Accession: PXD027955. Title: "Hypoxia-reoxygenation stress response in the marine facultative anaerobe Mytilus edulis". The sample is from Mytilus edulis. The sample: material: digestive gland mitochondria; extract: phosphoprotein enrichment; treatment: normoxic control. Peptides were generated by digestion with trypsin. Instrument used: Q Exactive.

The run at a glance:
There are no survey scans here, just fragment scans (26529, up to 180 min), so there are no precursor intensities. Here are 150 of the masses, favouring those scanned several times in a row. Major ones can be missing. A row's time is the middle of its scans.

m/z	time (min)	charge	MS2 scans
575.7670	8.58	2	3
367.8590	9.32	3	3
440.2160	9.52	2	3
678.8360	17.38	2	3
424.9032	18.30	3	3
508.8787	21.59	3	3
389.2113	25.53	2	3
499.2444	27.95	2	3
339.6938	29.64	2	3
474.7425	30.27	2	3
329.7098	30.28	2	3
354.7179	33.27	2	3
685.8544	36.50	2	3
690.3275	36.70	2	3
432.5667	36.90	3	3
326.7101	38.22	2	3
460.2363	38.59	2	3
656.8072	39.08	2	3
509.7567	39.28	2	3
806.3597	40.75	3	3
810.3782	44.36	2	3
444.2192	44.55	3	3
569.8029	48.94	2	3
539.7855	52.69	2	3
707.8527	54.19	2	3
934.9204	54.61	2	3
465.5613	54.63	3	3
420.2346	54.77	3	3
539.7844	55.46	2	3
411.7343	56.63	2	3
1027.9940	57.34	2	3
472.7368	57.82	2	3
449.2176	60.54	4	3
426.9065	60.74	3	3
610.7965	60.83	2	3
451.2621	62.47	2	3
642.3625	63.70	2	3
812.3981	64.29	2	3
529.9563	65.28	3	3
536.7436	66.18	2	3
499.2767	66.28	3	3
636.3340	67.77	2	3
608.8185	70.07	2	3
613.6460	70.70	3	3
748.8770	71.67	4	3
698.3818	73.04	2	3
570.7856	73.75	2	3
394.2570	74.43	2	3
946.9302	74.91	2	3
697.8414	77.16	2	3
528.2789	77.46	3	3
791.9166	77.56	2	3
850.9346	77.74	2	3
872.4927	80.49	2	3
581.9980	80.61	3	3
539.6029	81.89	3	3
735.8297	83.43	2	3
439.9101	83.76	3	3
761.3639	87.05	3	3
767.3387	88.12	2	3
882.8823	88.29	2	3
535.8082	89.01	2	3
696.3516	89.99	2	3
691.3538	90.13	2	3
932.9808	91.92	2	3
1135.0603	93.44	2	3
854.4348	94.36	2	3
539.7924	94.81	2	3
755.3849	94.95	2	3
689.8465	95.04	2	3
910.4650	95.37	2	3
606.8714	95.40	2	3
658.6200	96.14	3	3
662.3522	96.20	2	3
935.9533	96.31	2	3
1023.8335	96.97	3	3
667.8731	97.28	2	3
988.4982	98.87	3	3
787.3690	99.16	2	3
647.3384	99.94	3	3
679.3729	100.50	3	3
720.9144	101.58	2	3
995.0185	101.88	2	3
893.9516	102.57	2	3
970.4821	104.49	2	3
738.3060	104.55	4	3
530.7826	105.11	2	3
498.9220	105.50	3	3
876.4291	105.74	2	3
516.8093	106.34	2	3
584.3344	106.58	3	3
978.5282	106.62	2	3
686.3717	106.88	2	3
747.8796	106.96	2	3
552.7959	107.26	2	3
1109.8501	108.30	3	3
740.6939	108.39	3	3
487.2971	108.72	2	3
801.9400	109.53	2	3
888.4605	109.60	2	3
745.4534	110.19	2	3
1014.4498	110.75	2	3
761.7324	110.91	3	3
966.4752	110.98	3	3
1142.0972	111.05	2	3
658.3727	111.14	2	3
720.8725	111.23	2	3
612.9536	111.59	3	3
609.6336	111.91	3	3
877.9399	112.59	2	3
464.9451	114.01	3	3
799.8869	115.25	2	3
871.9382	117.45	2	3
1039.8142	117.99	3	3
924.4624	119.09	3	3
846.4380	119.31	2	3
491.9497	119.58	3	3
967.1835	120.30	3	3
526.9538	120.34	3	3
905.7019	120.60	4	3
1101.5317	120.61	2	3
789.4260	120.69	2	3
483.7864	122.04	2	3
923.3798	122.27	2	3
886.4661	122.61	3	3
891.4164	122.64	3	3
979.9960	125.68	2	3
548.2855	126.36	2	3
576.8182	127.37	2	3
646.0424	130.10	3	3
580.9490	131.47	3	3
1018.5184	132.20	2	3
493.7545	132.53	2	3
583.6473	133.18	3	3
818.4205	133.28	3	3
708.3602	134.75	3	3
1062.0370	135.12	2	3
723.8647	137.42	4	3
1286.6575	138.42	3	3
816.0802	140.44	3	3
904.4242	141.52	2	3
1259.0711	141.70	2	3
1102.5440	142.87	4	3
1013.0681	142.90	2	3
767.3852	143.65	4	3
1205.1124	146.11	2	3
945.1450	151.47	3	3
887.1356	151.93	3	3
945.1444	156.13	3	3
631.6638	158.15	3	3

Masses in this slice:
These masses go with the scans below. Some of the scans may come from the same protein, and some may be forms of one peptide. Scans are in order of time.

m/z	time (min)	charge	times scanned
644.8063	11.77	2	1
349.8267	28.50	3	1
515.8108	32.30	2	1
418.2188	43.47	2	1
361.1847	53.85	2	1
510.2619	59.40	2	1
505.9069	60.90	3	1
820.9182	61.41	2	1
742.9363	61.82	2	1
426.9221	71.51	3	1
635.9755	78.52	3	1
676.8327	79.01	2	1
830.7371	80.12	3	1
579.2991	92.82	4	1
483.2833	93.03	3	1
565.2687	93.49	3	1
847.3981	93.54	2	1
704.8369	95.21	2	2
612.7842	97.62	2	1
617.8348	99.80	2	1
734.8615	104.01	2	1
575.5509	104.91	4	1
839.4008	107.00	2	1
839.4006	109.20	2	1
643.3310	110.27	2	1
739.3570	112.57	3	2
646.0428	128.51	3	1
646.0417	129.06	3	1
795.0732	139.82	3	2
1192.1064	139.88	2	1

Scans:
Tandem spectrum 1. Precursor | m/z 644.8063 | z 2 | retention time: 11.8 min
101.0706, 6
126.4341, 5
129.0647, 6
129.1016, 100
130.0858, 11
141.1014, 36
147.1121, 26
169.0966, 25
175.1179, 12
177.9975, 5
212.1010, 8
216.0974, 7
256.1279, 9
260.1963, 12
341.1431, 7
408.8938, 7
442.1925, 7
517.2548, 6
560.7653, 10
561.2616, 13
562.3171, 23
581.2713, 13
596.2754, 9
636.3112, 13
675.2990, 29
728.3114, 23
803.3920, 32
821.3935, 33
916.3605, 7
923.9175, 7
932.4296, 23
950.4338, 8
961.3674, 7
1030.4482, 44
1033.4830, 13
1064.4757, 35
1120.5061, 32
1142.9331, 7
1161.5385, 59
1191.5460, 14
Possible sequences:
1. PASTEKNEQER 99%
Assignments:
141.1014  a2+
1120.5061  y9+
803.3920  y6+
675.2990  y5+
169.0966  b2+
932.4296  y7+
1191.5460  y10+
561.2616  y4+
1033.4830  y8+
175.1179  y1+
560.7653  y9++
596.2754  y10++
256.1279  b3+
517.2548  y8++
101.0706  imm. Q

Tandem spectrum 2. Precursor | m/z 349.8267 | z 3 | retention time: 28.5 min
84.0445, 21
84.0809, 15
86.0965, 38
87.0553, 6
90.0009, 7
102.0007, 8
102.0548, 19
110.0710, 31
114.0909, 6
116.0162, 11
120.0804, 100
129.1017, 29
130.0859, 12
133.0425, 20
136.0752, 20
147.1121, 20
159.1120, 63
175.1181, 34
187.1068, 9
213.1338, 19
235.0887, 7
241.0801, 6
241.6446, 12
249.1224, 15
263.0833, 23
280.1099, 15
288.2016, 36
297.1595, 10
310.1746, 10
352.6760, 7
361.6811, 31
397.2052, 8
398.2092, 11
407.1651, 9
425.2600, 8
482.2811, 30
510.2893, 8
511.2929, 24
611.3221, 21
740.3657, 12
Possible sequences:
1. C(+57.02)FEEGHIR 99%
Assignments:
120.0804  imm. F
86.0965  imm. L/I
288.2016  y2+
175.1181  y1+
110.0710  imm. H
361.6811  y6-H2O++
482.2811  y4+
611.3221  y5+
84.0445  imm. E-H2O
133.0425  a1+
102.0548  imm. E
213.1338  y3++
280.1099  a2+
740.3657  y6+
241.6446  y4++
297.1595  y5-H2O++
425.2600  y3+

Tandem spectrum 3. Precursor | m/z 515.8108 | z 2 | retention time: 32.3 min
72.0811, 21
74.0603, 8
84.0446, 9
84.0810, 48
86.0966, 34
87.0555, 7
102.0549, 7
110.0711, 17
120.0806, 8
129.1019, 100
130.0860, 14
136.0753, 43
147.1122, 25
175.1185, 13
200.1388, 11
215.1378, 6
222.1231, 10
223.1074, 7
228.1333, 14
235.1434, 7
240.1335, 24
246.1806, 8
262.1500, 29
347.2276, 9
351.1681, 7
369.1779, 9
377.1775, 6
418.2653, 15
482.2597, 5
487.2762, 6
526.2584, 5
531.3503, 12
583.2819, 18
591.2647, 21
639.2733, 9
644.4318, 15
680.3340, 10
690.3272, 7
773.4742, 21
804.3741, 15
Possible sequences:
1. EKELIATVK 99%
Assignments:
129.1019  y1-H2O+
84.0810  imm. K-NH3
86.0966  imm. L/I
147.1122  y1+
240.1335  b2-H2O+
773.4742  y7+
72.0811  imm. V
418.2653  y4+
644.4318  y6+
130.0860  y1-NH3+
531.3503  y5+
347.2276  y3+
84.0446  imm. E-H2O
369.1779  b3-H2O+
74.0603  imm. T
246.1806  y2+
102.0549  a1+
482.2597  b4-H2O+

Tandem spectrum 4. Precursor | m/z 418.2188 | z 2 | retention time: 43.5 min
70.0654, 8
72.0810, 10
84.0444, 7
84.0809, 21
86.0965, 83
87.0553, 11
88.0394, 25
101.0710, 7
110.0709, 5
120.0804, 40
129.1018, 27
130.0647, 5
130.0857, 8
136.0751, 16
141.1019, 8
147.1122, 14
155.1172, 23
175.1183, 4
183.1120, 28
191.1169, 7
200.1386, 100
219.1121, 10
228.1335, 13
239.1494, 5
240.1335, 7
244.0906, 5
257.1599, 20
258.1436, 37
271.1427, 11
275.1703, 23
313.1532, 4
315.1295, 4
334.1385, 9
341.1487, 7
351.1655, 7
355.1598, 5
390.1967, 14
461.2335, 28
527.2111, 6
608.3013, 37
Possible sequences:
1. NLFADQK 99%
Assignments:
200.1386  a2+
86.0965  imm. L/I
120.0804  imm. F
258.1436  y2-NH3+
608.3013  y5+
461.2335  y4+
129.1018  y1-H2O+
88.0394  imm. D
275.1703  y2+
84.0809  imm. K-NH3
257.1599  y2-H2O+
390.1967  y3+
147.1122  y1+
228.1335  b2+
87.0553  a1+
219.1121  internal FA
334.1385  internal FAD
130.0857  y1-NH3+
101.0710  imm. Q
84.0444  imm. Q-NH3
191.1169  internal FA-CO
244.0906  internal DQ
315.1295  internal ADQ

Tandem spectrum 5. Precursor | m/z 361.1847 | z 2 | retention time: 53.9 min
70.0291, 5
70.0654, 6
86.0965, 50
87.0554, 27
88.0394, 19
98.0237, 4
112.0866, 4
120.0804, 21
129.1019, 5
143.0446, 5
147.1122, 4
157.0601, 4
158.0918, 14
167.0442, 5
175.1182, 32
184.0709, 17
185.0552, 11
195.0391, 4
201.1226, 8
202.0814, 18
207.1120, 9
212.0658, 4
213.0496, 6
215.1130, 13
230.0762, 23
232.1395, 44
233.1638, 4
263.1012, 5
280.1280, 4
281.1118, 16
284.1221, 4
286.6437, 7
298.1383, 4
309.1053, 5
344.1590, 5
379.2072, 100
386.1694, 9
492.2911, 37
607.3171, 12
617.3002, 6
Possible sequences: no peptide assigned

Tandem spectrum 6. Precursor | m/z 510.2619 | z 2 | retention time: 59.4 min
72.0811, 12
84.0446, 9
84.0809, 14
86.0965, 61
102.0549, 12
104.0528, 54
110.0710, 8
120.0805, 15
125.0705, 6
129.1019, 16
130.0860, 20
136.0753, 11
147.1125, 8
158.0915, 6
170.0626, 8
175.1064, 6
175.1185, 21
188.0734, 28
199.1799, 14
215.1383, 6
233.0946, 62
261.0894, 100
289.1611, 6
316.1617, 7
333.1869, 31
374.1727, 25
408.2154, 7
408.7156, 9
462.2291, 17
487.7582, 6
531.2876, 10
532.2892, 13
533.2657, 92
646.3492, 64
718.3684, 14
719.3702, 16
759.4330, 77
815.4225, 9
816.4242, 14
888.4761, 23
Possible sequences:
1. MELIAEGTR 99%
Assignments:
261.0894  b2+
533.2657  y5+
759.4330  y7+
646.3492  y6+
233.0946  a2+
86.0965  imm. L/I
104.0528  imm. M
333.1869  y3+
374.1727  b3+
888.4761  y8+
175.1185  y1+
462.2291  y4+
102.0549  imm. E
84.0446  imm. E-H2O
316.1617  y3-NH3+
158.0915  y1-NH3+

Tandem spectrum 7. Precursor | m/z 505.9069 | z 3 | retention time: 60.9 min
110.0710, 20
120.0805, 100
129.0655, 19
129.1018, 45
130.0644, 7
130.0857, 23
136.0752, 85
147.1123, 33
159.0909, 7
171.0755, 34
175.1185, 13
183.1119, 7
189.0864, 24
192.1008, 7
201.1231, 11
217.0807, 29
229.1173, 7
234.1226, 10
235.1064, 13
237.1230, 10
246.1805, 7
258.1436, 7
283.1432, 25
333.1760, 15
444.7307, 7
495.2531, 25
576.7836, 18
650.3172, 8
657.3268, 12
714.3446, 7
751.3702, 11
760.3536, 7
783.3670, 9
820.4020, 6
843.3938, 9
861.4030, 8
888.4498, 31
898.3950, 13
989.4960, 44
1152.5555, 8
Possible sequences:
1. TDFYTGGLRGDGEK 90%
Assignments:
120.0805  imm. F
136.0752  imm. Y
129.1018  y1-H2O+
989.4960  y10+
147.1123  y1+
888.4498  y9+
217.0807  b2+
495.2531  y10++
189.0864  a2+
130.0857  y1-NH3+
576.7836  y11++
333.1760  y3+
650.3172  y12++
1152.5555  y11+
258.1436  y2-H2O+
444.7307  y9++

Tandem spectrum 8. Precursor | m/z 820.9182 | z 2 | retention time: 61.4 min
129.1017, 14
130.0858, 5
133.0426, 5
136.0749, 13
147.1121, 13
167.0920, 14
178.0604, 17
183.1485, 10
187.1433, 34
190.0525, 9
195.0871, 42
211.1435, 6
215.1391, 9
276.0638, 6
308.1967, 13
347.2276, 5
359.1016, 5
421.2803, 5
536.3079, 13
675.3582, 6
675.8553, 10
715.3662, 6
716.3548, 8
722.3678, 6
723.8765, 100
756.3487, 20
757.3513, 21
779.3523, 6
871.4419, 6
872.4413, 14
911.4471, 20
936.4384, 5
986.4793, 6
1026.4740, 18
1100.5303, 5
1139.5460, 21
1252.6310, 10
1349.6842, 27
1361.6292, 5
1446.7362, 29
Possible sequences:
1. GHPPIIDGETYNSIK 99%
Assignments:
723.8765  y13++
195.0871  b2+
1446.7362  y13+
1349.6842  y12+
1139.5460  y10+
911.4471  y8+
1026.4740  y9+
129.1017  y1-H2O+
167.0920  a2+
147.1121  y1+
308.1967  internal PPI
536.3079  internal PPIID
136.0749  imm. Y
1252.6310  y11+
183.1485  internal PI-CO
675.3582  y12++
211.1435  internal PI
715.3662  y13-NH3++
347.2276  y3+
130.0858  y1-NH3+
421.2803  internal PPII

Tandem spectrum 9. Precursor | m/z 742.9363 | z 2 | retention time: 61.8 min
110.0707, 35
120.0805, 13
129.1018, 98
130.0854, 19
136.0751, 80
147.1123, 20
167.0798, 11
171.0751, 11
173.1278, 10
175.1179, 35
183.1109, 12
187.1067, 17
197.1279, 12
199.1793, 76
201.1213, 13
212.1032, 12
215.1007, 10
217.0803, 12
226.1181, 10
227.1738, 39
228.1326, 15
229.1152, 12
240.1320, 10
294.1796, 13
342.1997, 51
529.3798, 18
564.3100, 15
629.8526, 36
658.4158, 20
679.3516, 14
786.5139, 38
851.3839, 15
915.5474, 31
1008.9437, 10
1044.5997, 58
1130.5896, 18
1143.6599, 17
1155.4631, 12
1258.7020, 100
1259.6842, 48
Possible sequences:
1. LIDVEEKEILRK 99%
Assignments:
1258.7020  y10+
129.1018  y1-H2O+
199.1793  a2+
1044.5997  y8+
342.1997  b3+
227.1738  b2+
786.5139  y6+
629.8526  y10++
915.5474  y7+
658.4158  y5+
147.1123  y1+
130.0854  y1-NH3+
529.3798  y4+
187.1067  internal DV-CO
1143.6599  y9+
201.1213  internal ID-CO
229.1152  internal ID
215.1007  internal DV

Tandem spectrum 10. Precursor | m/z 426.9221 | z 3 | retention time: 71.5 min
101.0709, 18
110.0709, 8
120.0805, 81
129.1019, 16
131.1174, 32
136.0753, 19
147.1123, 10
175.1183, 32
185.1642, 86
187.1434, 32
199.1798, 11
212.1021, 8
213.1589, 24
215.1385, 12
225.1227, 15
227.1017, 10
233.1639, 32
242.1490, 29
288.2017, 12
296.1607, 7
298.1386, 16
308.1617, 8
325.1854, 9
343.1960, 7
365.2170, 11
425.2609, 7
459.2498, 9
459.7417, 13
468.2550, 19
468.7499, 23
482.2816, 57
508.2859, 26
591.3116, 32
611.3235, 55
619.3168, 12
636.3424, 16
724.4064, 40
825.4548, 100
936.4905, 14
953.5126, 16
Possible sequences:
1. VILQTLEGHLR 99%
Assignments:
825.4548  y7+
185.1642  a2+
482.2816  y4+
611.3235  y5+
724.4064  y6+
187.1434  internal TL-CO
175.1183  y1+
242.1490  internal LQ
213.1589  b2+
468.7499  y8-NH3++
468.2550  y8-H2O++
101.0709  imm. Q
953.5126  y8+
936.4905  y8-NH3+
288.2017  y2+
215.1385  internal TL
325.1854  internal LQT-H2O
110.0709  imm. H
343.1960  internal LQT
425.2609  y3+

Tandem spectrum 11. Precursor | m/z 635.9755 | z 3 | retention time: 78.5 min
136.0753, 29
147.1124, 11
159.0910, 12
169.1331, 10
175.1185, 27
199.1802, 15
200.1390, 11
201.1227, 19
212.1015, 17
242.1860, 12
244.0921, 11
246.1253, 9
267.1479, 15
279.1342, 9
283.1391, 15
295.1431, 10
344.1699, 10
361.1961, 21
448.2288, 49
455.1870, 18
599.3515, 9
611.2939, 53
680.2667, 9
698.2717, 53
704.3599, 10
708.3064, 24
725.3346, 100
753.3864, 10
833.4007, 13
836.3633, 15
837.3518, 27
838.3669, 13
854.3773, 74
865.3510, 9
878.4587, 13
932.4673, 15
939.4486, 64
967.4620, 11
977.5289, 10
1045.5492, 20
Possible sequences:
1. LKPNAGN(+0.98)GADLENYSWR 80%
2. LKPN(+0.98)AGNGADLENYSWR 15%
Assignments, taking the likeliest candidate:
725.3346  y5+
854.3773  y6+
939.4486  b10+
611.2939  y4+
448.2288  y3+
136.0753  imm. Y
175.1185  y1+
837.3518  y6-NH3+
708.3064  y5-NH3+
361.1961  y2+
455.1870  internal PNAGN(+0.98)
212.1015  internal PN
283.1391  internal PNA
836.3633  y6-H2O+
159.0910  imm. W
242.1860  b2+
967.4620  y7+
244.0921  internal EN
753.3864  b8+
344.1699  y2-NH3+

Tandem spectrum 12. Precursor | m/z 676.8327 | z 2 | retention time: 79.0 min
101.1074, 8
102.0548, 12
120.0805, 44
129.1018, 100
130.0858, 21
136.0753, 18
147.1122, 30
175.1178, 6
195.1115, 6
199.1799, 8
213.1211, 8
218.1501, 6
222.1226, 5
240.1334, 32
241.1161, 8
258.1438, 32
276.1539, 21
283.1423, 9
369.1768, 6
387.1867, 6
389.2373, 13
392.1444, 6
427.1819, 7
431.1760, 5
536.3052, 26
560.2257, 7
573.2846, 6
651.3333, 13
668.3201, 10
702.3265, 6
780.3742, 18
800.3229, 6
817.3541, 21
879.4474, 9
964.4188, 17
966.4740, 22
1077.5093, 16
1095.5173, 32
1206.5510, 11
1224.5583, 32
Possible sequences:
1. KEESVEDFLEK 99%
Assignments:
129.1018  y1-H2O+
120.0805  imm. F
258.1438  b2+
240.1334  b2-H2O+
1224.5583  y10+
1095.5173  y9+
147.1122  y1+
536.3052  y4+
966.4740  y8+
276.1539  y2+
817.3541  b7+
130.0858  y1-NH3+
780.3742  y6+
964.4188  b8+
1077.5093  b9+
651.3333  y5+
389.2373  y3+
102.0548  imm. E
1206.5510  b10+
668.3201  precursor-NH3++
879.4474  y7+
101.1074  a1+
241.1161  b2-NH3+
387.1867  b3+
369.1768  b3-H2O+
800.3229  b7-NH3+
392.1444  internal EDF
702.3265  b6+
573.2846  b5+
431.1760  internal SVED

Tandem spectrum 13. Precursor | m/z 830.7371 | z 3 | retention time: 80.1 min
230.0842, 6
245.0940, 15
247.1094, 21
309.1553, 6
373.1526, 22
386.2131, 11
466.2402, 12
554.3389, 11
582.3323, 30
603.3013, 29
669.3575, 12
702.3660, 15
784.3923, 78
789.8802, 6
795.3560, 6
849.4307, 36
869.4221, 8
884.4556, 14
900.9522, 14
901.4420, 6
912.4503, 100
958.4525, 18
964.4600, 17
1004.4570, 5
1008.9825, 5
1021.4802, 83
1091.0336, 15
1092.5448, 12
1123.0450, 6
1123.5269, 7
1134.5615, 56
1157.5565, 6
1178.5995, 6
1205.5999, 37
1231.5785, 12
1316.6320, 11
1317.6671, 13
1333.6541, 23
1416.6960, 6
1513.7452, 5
Possible sequences:
1. TRQPVSDQPM(+15.99)QALGDFVHQYR via the M+1 peak 95%
Assignments:
912.4503  b8+
1021.4802  y8+
784.3923  b7+
1134.5615  y9+
1205.5999  y10+
849.4307  y6+
582.3323  b5+
603.3013  y4+
1333.6541  y11+
373.1526  internal QPM(+15.99)
964.4600  y7+
245.0940  internal PM(+15.99)
702.3660  y5+
884.4556  a8+
1092.5448  b10-CH4SO+
669.3575  b6+
466.2402  y3+
1316.6320  y11-NH3+
386.2131  b3+
554.3389  a5+
1416.6960  y12-CH4SO+
1004.4570  y8-NH3+
1513.7452  y13-CH4SO+

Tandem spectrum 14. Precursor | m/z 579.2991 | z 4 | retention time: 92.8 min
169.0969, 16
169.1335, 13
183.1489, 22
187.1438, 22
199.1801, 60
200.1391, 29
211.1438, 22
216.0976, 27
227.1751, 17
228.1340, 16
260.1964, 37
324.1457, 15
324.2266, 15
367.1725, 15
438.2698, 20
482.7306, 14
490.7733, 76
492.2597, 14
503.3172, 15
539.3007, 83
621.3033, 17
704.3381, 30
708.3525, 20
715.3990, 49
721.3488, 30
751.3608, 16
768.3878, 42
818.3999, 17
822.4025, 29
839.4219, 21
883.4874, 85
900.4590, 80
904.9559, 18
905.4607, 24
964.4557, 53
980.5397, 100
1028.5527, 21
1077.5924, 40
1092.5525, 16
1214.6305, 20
Possible sequences:
1. LTNLDLTQHWKPVM(+15.99)EVMSR 90%
Assignments:
900.4590  y8-CH4SO+
964.4557  y8+
704.3381  y6-CH4SO+
187.1438  a2+
1028.5527  y9-CH4SO+
1214.6305  y10-CH4SO+
708.3525  y11++
621.3033  y5+
1092.5525  y9+
492.2597  y4+
482.7306  y8++

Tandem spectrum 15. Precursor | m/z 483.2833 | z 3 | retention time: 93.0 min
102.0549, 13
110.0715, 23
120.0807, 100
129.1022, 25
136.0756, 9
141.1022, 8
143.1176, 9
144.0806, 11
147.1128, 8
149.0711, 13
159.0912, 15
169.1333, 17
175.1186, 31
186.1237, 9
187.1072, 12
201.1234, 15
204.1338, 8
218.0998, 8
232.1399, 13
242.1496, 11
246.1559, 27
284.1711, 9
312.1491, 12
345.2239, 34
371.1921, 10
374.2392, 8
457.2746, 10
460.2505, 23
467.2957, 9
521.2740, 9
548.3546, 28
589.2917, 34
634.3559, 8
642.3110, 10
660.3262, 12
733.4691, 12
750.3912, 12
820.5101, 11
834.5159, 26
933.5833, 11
Possible sequences:
1. NTEGLVTK(+57.02)FLLR 40%
Assignments:
120.0807  imm. F
175.1186  y1+
548.3546  y4+
834.5159  y6+
102.0549  imm. E
733.4691  y5+
933.5833  y7+
467.2957  y7++
374.2392  internal FLL

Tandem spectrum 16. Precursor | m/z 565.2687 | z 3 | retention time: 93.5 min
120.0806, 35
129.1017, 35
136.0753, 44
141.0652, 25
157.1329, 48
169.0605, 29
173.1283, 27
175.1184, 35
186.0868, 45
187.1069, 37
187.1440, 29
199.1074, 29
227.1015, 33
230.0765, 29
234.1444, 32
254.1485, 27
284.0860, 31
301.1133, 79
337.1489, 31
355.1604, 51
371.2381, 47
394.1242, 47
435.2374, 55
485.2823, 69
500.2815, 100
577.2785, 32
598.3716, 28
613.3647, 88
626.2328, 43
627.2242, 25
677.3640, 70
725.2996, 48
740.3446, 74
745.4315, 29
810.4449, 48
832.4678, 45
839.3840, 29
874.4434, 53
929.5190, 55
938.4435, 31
Possible sequences:
1. ANDVEGAVNM(+15.99)LELM(+15.99)R 90%
Assignments:
500.2815  y4-CH4SO+
613.3647  y5-CH4SO+
301.1133  b3+
677.3640  y5+
435.2374  y3+
874.4434  y7-CH4SO+
371.2381  y3-CH4SO+
186.0868  b2+
175.1184  y1+
938.4435  y7+
284.0860  b3-NH3+
169.0605  b2-NH3+
Probable co-eluting peptide: DNGMHAVIIYDDLSK, charge 3, m/z 564.28; its peaks: b2+ 230.0765, y2+ 234.1444, y5+ 577.2785, b6+ 626.2328, b7+ 725.2996, y6+ 740.3446

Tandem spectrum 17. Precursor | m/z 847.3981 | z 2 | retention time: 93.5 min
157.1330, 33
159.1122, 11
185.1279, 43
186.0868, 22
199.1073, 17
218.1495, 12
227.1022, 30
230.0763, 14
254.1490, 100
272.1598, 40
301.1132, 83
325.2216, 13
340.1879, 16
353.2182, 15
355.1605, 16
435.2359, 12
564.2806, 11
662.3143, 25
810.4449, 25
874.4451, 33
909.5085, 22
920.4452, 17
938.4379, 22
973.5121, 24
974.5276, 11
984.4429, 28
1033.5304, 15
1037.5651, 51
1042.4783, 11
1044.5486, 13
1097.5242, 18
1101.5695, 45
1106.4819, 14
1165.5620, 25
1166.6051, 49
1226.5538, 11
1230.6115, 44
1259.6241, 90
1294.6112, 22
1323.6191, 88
The same neutral mass as scan 16, in a different charge state and at about the same time. The peaks in common include scan 16's b2+, b3+, y3+ and y7+.
Possible sequences:
1. ANDVEGAVNM(+15.99)LELM(+15.99)R 99%
Assignments:
301.1132  b3+
1101.5695  y10-CH4SO+
1230.6115  y11-CH4SO+
874.4451  y7-CH4SO+
1165.5620  y10+
973.5121  y8-CH4SO+
186.0868  b2+
938.4379  y7+
1294.6112  y11+
1044.5486  y9-CH4SO+
435.2359  y3+
564.2806  y4+

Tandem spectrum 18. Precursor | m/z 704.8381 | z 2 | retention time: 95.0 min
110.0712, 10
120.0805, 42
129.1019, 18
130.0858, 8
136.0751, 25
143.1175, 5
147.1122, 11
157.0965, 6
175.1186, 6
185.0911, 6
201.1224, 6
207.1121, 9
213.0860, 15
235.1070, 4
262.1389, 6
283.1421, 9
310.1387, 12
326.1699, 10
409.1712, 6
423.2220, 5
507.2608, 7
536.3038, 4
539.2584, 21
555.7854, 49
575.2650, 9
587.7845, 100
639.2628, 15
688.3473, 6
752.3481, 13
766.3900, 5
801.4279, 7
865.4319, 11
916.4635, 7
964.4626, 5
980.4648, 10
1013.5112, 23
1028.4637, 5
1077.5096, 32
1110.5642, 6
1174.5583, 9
Possible sequences:
1. FSPPDILTEM(+15.99)DK 99%
Assignments:
587.7845  y10++
555.7854  y10-CH4SO++
120.0805  imm. F
1077.5096  y9+
1013.5112  y9-CH4SO+
539.2584  y9++
129.1019  y1-H2O+
213.0860  internal PD
639.2628  y5+
752.3481  y6+
310.1387  internal PPD
865.4319  y7+
147.1122  y1+
980.4648  y8+
326.1699  internal PDI
207.1121  a2+
1174.5583  y10+
575.2650  y5-CH4SO+
130.0858  y1-NH3+
801.4279  y7-CH4SO+
507.2608  y9-CH4SO++
916.4635  y8-CH4SO+
185.0911  internal SP
409.1712  y3+
688.3473  y6-CH4SO+
157.0965  internal SP-CO
1110.5642  y10-CH4SO+
262.1389  y2+
423.2220  internal PPDI
536.3038  internal PPDIL
235.1070  b2+

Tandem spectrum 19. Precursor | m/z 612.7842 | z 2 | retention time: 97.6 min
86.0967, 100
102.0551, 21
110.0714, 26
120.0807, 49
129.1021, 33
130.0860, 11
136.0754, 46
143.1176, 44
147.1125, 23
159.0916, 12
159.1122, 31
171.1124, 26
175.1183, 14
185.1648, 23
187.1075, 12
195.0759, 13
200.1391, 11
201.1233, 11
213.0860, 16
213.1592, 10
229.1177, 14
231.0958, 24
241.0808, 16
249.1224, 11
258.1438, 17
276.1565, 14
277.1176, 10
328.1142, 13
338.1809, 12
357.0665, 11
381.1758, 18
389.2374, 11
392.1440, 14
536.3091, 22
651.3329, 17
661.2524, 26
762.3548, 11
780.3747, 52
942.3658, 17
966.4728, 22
Relative to scan 12, the neutral mass is about 128.10 Da lighter. Shared peaks include scan 12's y1+, y2+, y3+, y4+, y5+, y6+ and y8+.
Possible sequences:
1. EESVEDFLEK 99%
Assignments:
86.0967  imm. L/I
780.3747  y6+
120.0807  imm. F
129.1021  y1-H2O+
159.1122  internal SV-CO
231.0958  a2+
147.1125  y1+
966.4728  y8+
536.3091  y4+
102.0551  a1+
258.1438  y2-H2O+
651.3329  y5+
241.0808  b2-H2O+
276.1565  y2+
229.1177  internal VE
392.1440  internal EDF
328.1142  b3-H2O+
187.1075  internal SV
389.2374  y3+
762.3548  y6-H2O+
130.0860  y1-NH3+
201.1233  internal VE-CO

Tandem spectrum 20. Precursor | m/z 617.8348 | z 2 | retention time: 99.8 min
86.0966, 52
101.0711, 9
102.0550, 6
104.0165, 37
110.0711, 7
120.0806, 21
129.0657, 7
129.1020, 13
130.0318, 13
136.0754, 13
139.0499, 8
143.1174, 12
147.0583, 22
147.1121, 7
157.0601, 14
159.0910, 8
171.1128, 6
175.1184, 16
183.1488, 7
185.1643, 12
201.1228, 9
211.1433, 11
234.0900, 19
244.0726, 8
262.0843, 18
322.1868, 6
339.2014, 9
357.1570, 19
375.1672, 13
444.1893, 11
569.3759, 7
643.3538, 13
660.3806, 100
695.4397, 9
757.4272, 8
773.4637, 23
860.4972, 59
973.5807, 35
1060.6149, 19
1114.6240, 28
Possible sequences:
1. C(+71.04)SLSLPLQFR 90%
Assignments:
660.3806  y5+
860.4972  y7+
86.0966  imm. L/I
973.5807  y8+
773.4637  y6+
147.0583  a1+
120.0806  imm. F
357.1570  b3-H2O+
1060.6149  y9+
234.0900  a2+
262.0843  b2+
175.1184  y1+
643.3538  y5-NH3+
375.1672  b3+
444.1893  b4-H2O+
211.1433  internal LP
101.0711  imm. Q
201.1228  internal SL
339.2014  internal PLQ
244.0726  b2-H2O+
183.1488  internal LP-CO
322.1868  y2+

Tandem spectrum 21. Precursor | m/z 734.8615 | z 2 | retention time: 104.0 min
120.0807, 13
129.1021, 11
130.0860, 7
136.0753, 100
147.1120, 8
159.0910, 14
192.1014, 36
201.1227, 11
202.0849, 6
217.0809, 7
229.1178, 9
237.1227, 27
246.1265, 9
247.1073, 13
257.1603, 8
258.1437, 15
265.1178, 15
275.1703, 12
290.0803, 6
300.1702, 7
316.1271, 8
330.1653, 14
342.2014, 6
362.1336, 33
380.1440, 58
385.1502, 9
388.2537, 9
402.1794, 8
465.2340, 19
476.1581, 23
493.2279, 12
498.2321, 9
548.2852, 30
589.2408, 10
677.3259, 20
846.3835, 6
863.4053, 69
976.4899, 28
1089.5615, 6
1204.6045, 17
Possible sequences:
1. YTDLIWEC(+57.02)IQK 99%
Assignments:
136.0753  imm. Y
863.4053  y6+
380.1440  b3+
362.1336  b3-H2O+
548.2852  y4+
976.4899  y7+
237.1227  a2+
476.1581  internal WEC(+57.02)
677.3259  y5+
465.2340  a4+
1204.6045  y9+
265.1178  b2+
258.1437  y2-NH3+
159.0910  imm. W
330.1653  y5-H2O++
247.1073  b2-H2O+
493.2279  b4+
275.1703  y2+
129.1021  y1-H2O+
201.1227  internal DL-CO
589.2408  internal IWEC(+57.02)
388.2537  y3+
229.1178  internal DL
147.1120  y1+
402.1794  internal C(+57.02)IQ
257.1603  y2-H2O+
316.1271  internal WE
300.1702  internal IW
130.0860  y1-NH3+
217.0809  internal TD
846.3835  y6-NH3+
290.0803  internal EC(+57.02)
342.2014  internal DLI

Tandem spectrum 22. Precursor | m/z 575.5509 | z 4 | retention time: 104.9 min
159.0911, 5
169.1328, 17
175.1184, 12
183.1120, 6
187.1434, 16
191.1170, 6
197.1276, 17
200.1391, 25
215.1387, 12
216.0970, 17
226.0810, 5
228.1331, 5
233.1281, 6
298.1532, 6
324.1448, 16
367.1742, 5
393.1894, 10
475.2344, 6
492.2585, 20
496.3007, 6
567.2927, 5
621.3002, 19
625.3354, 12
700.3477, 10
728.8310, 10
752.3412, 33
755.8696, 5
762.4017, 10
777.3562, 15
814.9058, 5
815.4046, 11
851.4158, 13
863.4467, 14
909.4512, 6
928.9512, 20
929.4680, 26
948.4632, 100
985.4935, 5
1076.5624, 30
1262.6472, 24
Possible sequences:
1. LTNLDLTQHWKPVMEVMSR via the M+1 peak 98%
Assignments:
948.4632  y8+
752.3412  y6+
1076.5624  y9+
200.1391  internal NL-CO
1262.6472  y10+
928.9512  y15++
492.2585  y4+
621.3002  y5+
197.1276  b2-H2O+
216.0970  internal TN
187.1434  a2+
324.1448  internal HW
851.4158  y7+
215.1387  b2+
175.1184  y1+
815.4046  y13++ isotope
700.3477  y11++
393.1894  y3+
475.2344  y4-NH3+
367.1742  internal TQH
985.4935  y16++
814.9058  y13++
159.0911  imm. W
755.8696  y12-NH3++
228.1331  internal NL

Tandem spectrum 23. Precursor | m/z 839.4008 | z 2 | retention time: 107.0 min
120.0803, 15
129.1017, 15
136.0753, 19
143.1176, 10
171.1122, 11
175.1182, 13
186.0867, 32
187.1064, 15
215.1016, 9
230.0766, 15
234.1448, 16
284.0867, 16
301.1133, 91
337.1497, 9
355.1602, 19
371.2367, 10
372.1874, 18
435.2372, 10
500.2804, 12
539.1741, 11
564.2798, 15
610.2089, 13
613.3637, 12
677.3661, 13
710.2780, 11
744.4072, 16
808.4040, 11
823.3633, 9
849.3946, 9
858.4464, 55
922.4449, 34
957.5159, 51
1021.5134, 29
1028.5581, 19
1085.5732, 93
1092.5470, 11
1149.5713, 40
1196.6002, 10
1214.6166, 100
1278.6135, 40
Against scan 17, this peptide measures about 15.99 Da lighter. Shared peaks include that scan's b2+, b3+, y3+ and y4+. Shifted by that mass: scan 17's y7+ to 922.4449, y10+ to 1149.5713, y11+ to 1278.6135.
Possible sequences:
1. ANDVEGAVNMLELM(+15.99)R 99%
Assignments:
1214.6166  y11-CH4SO+
1085.5732  y10-CH4SO+
301.1133  b3+
858.4464  y7-CH4SO+
957.5159  y8-CH4SO+
1278.6135  y11+
1149.5713  y10+
922.4449  y7+
186.0867  b2+
1021.5134  y8+
1028.5581  y9-CH4SO+
284.0867  b3-NH3+
744.4072  y6-CH4SO+
564.2798  y4+
175.1182  y1+
677.3661  y5+
613.3637  y5-CH4SO+
500.2804  y4-CH4SO+
808.4040  y6+
1092.5470  y9+
435.2372  y3+
371.2367  y3-CH4SO+

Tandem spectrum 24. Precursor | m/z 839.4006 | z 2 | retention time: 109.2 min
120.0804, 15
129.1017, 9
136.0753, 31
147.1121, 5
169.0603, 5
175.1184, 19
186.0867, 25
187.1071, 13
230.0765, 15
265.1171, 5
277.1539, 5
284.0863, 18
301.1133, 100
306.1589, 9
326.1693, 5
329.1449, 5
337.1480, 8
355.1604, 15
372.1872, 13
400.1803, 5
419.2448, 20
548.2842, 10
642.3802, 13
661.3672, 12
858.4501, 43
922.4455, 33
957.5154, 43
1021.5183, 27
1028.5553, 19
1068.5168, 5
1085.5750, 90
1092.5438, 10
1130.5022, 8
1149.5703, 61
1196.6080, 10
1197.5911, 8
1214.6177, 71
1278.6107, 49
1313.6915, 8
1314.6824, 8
The same precursor as scan 23, but 2 min later. A modification may sit on another residue here, which would move the fragments between the two sites. The peaks in common include scan 23's b2+, b3+, y1+, y7+, y8+, y9+, y10+ and y11+.
Possible sequences:
1. ANDVEGAVNM(+15.99)LELMR 99%
Assignments:
301.1133  b3+
1085.5750  y10-CH4SO+
1214.6177  y11-CH4SO+
1149.5703  y10+
1278.6107  y11+
957.5154  y8-CH4SO+
858.4501  y7-CH4SO+
922.4455  y7+
1021.5183  y8+
186.0867  b2+
419.2448  y3+
175.1184  y1+
1028.5553  y9-CH4SO+
284.0863  b3-NH3+
230.0765  internal ND
372.1872  a4+
661.3672  y5+
548.2842  y4+
1092.5438  y9+
306.1589  y2+
1130.5022  b11+
1313.6915  y12-CH4SO+
400.1803  b4+
169.0603  b2-NH3+
329.1449  internal NDV

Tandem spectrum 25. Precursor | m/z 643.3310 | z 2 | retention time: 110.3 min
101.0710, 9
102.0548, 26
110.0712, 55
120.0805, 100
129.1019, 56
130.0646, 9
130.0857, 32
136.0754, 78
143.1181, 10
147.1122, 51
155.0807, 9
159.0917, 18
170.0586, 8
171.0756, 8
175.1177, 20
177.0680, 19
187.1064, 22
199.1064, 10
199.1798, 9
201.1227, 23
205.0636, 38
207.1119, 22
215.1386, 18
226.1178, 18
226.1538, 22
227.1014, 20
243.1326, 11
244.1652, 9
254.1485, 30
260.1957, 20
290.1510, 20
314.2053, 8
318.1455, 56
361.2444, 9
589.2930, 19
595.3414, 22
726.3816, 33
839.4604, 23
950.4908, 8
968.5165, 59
Possible sequences:
1. M(+15.99)GIEIMSFTIK 99%
Assignments:
120.0805  imm. F
968.5165  y8+
129.1019  y1-H2O+
318.1455  b3+
147.1122  y1+
205.0636  b2+
726.3816  y6+
130.0857  y1-NH3+
254.1485  b3-CH4SO+
102.0548  imm. E
839.4604  y7+
595.3414  y5+
260.1957  y2+
290.1510  a3+
177.0680  a2+
215.1386  internal TI
243.1326  internal IE
361.2444  y3+
950.4908  y8-H2O+

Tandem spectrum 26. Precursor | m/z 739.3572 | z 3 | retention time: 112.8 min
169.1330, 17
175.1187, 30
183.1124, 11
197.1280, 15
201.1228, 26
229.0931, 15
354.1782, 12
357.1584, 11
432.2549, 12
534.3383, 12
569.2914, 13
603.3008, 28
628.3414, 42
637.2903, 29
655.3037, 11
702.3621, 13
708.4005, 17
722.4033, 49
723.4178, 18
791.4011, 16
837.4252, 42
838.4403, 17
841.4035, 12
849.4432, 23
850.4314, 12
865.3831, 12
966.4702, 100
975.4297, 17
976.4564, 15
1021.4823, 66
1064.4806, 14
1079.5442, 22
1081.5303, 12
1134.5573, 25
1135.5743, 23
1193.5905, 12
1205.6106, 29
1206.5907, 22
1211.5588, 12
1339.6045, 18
Possible sequences:
1. QPVSDQPMQALGDFVHQYR 90%
Assignments:
1021.4823  y8+
175.1187  y1+
1205.6106  y10+
637.2903  b6-H2O+
603.3008  y4+
1134.5573  y9+
849.4432  y6+
1064.4806  b10-H2O+
702.3621  y5+
865.3831  b8-H2O+
357.1584  internal QPM
655.3037  b6+

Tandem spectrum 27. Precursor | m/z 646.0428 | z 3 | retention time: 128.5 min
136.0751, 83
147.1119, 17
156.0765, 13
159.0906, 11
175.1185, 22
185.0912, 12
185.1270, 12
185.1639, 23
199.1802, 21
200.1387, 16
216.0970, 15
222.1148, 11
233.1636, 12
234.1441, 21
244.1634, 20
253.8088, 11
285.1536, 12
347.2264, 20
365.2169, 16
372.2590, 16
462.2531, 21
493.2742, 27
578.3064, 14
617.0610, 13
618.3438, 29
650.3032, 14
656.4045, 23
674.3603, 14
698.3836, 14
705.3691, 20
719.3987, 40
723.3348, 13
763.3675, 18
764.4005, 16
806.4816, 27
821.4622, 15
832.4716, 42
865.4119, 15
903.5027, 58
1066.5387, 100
Possible sequences:
1. LVSQLPPAVQALTGVDLSK 99%
Assignments:
903.5027  y9+
832.4716  y8+
719.3987  y7+
618.3438  y6+
806.4816  b8+
493.2742  internal PPAVQ
185.1639  a2+
234.1441  y2+
462.2531  y4+
347.2264  y3+
147.1119  y1+
365.2169  internal PPAV
698.3836  y14++

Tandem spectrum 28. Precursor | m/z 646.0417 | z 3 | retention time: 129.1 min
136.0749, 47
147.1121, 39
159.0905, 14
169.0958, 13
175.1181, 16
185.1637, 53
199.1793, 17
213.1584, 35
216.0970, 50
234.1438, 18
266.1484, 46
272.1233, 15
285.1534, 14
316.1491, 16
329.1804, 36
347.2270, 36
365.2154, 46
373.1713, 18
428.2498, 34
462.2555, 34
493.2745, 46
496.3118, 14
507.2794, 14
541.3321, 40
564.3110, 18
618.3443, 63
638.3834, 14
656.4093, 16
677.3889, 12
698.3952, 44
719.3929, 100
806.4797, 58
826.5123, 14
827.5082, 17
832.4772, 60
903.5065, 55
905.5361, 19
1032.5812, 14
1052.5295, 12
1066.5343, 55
The same precursor as scan 27. The peaks in common include that scan's y2+, y3+, y4+, y6+, y7+, y8+, y9+ and y14++.
Possible sequences:
1. LVSQLPPAVQALTGVDLSK 99%
Assignments:
719.3929  y7+
618.3443  y6+
832.4772  y8+
806.4797  b8+
903.5065  y9+
185.1637  a2+
216.0970  internal SQ
266.1484  internal PPA
365.2154  internal PPAV
493.2745  internal PPAVQ
698.3952  y14++
541.3321  b5+
147.1121  y1+
347.2270  y3+
329.1804  internal SQL
213.1584  b2+
462.2555  y4+
428.2498  b4+
905.5361  b9+
234.1438  y2+
373.1713  internal TGVD
564.3110  internal PPAVQA
316.1491  internal DLS
272.1233  internal GVD
507.2794  y10-H2O++
638.3834  b6+
169.0958  internal PA

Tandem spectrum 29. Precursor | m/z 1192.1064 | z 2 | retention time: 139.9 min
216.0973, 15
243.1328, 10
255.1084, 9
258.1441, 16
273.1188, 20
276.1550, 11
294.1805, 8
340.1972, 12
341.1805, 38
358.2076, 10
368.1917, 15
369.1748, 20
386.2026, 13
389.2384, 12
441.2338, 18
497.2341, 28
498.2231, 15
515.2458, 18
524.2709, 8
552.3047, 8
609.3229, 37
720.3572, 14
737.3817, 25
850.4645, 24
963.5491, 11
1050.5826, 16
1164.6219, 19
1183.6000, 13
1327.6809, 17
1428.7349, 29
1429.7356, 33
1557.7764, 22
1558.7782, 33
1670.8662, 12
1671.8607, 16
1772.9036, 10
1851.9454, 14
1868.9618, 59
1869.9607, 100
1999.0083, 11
Possible sequences:
1. QSGLEPTLETYNSLLQGYIEK 99%
Assignments:
1869.9607  y16+ isotope
1868.9618  y16+
609.3229  y5+
1429.7356  y12+ isotope
1558.7782  y13+ isotope
1428.7349  y12+
497.2341  b5-H2O+
737.3817  y6+
850.4645  y7+
1557.7764  y13+
273.1188  b3+
369.1748  b4-NH3+
1164.6219  y10+
515.2458  b5+
441.2338  internal LEPT
1327.6809  y11+
1050.5826  y9+
1671.8607  y14+ isotope
258.1441  y2-H2O+
216.0973  b2+
368.1917  b4-H2O+
498.2231  b5-NH3+
720.3572  y6-NH3+
1851.9454  y16-NH3+
1183.6000  precursor-NH3++
386.2026  b4+
389.2384  y3+
1670.8662  y14+
276.1550  y2+
963.5491  y8+
243.1328  internal LE
358.2076  a4+
255.1084  b3-H2O+
552.3047  y4+

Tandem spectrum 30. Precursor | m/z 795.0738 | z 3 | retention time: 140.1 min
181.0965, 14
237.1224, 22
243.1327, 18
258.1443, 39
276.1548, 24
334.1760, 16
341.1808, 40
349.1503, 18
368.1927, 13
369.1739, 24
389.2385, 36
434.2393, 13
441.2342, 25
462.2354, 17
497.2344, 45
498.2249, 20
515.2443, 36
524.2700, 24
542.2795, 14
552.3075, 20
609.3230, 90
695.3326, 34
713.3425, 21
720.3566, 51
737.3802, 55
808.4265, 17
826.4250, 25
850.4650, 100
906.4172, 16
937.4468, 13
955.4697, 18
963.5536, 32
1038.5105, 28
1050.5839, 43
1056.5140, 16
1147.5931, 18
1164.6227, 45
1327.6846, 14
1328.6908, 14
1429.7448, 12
The same neutral mass as scan 29, at another charge and at about the same time. The peaks in common include that scan's y3+, y5+, y6+, y7+, y8+, y9+, y10+ and y11+.
Possible sequences:
1. QSGLEPTLETYNSLLQGYIEK 99%
Assignments:
850.4650  y7+
609.3230  y5+
737.3802  y6+
720.3566  y6-NH3+
497.2344  b5-H2O+
1164.6227  y10+
1050.5839  y9+
258.1443  y2-H2O+
515.2443  b5+
389.2385  y3+
695.3326  b7-H2O+
963.5536  y8+
1038.5105  b10-H2O+
826.4250  b8+
441.2342  internal LEPT
369.1739  b4-NH3+
276.1548  y2+
713.3425  b7+
955.4697  b9+
349.1503  internal QGY
1147.5931  y10-NH3+
243.1327  internal LE
462.2354  internal LQGY
1056.5140  b10+
334.1760  internal GYI
1328.6908  y11+ isotope
1327.6846  y11+
542.2795  internal PTLET
368.1927  b4-H2O+

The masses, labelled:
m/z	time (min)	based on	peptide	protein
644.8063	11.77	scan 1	PASTEKNEQER	LRPPRC (A0A8S3TNW7)
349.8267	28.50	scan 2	C(+57.02)FEEGHIR	LRPPRC (A0A8S3TNW7)
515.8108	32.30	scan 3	EKELIATVK	FLOT (A0A8S3Q062)
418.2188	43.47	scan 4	NLFADQK	LRPPRC (A0A8S3TNW7)
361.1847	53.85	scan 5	unknown	-
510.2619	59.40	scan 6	MELIAEGTR	FLOT (A0A8S3Q062) (or a close relative)
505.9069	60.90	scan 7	TDFYTGGLRGDGEK	Nuclear migration protein nudC (A0A8S3PMK0)
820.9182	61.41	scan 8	GHPPIIDGETYNSIK	Nuclear migration protein nudC (A0A8S3PMK0)
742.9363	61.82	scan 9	LIDVEEKEILRK	a variant or close relative of FLOT (A0A8S3Q062)
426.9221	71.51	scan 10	VILQTLEGHLR	FLOT (A0A8S3Q062)
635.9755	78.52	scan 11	LKPNAGN(+0.98)GADLENYSWR (site uncertain)	Nuclear migration protein nudC (A0A8S3PMK0)
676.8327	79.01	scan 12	KEESVEDFLEK	a variant or close relative of LRPPRC (A0A8S3TNW7)
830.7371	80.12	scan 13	TRQPVSDQPM(+15.99)QALGDFVHQYR via the M+1 peak	LRPPRC (A0A8S3TNW7)
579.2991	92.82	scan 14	LTNLDLTQHWKPVM(+15.99)EVMSR	LRPPRC (A0A8S3TNW7)
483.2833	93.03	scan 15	NTEGLVTK(+57.02)FLLR (only a guess)	LRPPRC (A0A8S3TNW7), if the peptide is right
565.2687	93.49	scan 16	ANDVEGAVNM(+15.99)LELM(+15.99)R	LRPPRC (A0A8S3TNW7)
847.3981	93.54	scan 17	ANDVEGAVNM(+15.99)LELM(+15.99)R	LRPPRC (A0A8S3TNW7)
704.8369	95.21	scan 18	FSPPDILTEM(+15.99)DK	LRPPRC (A0A8S3TNW7)
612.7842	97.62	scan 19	EESVEDFLEK	LRPPRC (A0A8S3TNW7)
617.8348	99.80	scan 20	C(+71.04)SLSLPLQFR	LRPPRC (A0A8S3TNW7)
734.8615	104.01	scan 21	YTDLIWEC(+57.02)IQK	LRPPRC (A0A8S3TNW7)
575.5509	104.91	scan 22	LTNLDLTQHWKPVMEVMSR via the M+1 peak	LRPPRC (A0A8S3TNW7)
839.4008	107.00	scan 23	ANDVEGAVNMLELM(+15.99)R	LRPPRC (A0A8S3TNW7)
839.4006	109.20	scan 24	ANDVEGAVNM(+15.99)LELMR	LRPPRC (A0A8S3TNW7)
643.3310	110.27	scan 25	M(+15.99)GIEIMSFTIK	FLOT (A0A8S3Q062)
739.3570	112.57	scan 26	QPVSDQPMQALGDFVHQYR	LRPPRC (A0A8S3TNW7)
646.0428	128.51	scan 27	LVSQLPPAVQALTGVDLSK	FLOT (A0A8S3Q062)
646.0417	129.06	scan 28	LVSQLPPAVQALTGVDLSK	FLOT (A0A8S3Q062)
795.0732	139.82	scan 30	QSGLEPTLETYNSLLQGYIEK	LRPPRC (A0A8S3TNW7)
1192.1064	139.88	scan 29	QSGLEPTLETYNSLLQGYIEK	LRPPRC (A0A8S3TNW7)

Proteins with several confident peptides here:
- Scans 1, 2, 4, 12, 13, 14, 16, 17, 18, 19, 20, 21, 22, 23, 24, 26, 29 and 30: 13 peptides of LRPPRC (MEDL_48051, A0A8S3TNW7) or of its close relatives. Scan 15 may belong here too.
- Scans 3, 6, 9, 10, 25, 27 and 28: 6 peptides of FLOT (MEDL_4428, A0A8S3Q062) or of its close relatives.
- Scans 7, 8 and 11: 3 peptides of Nuclear migration protein nudC (MEDL_232, A0A8S3PMK0). These scans cover residues 37-50, 161-177 and 215-229 of its 333 residues.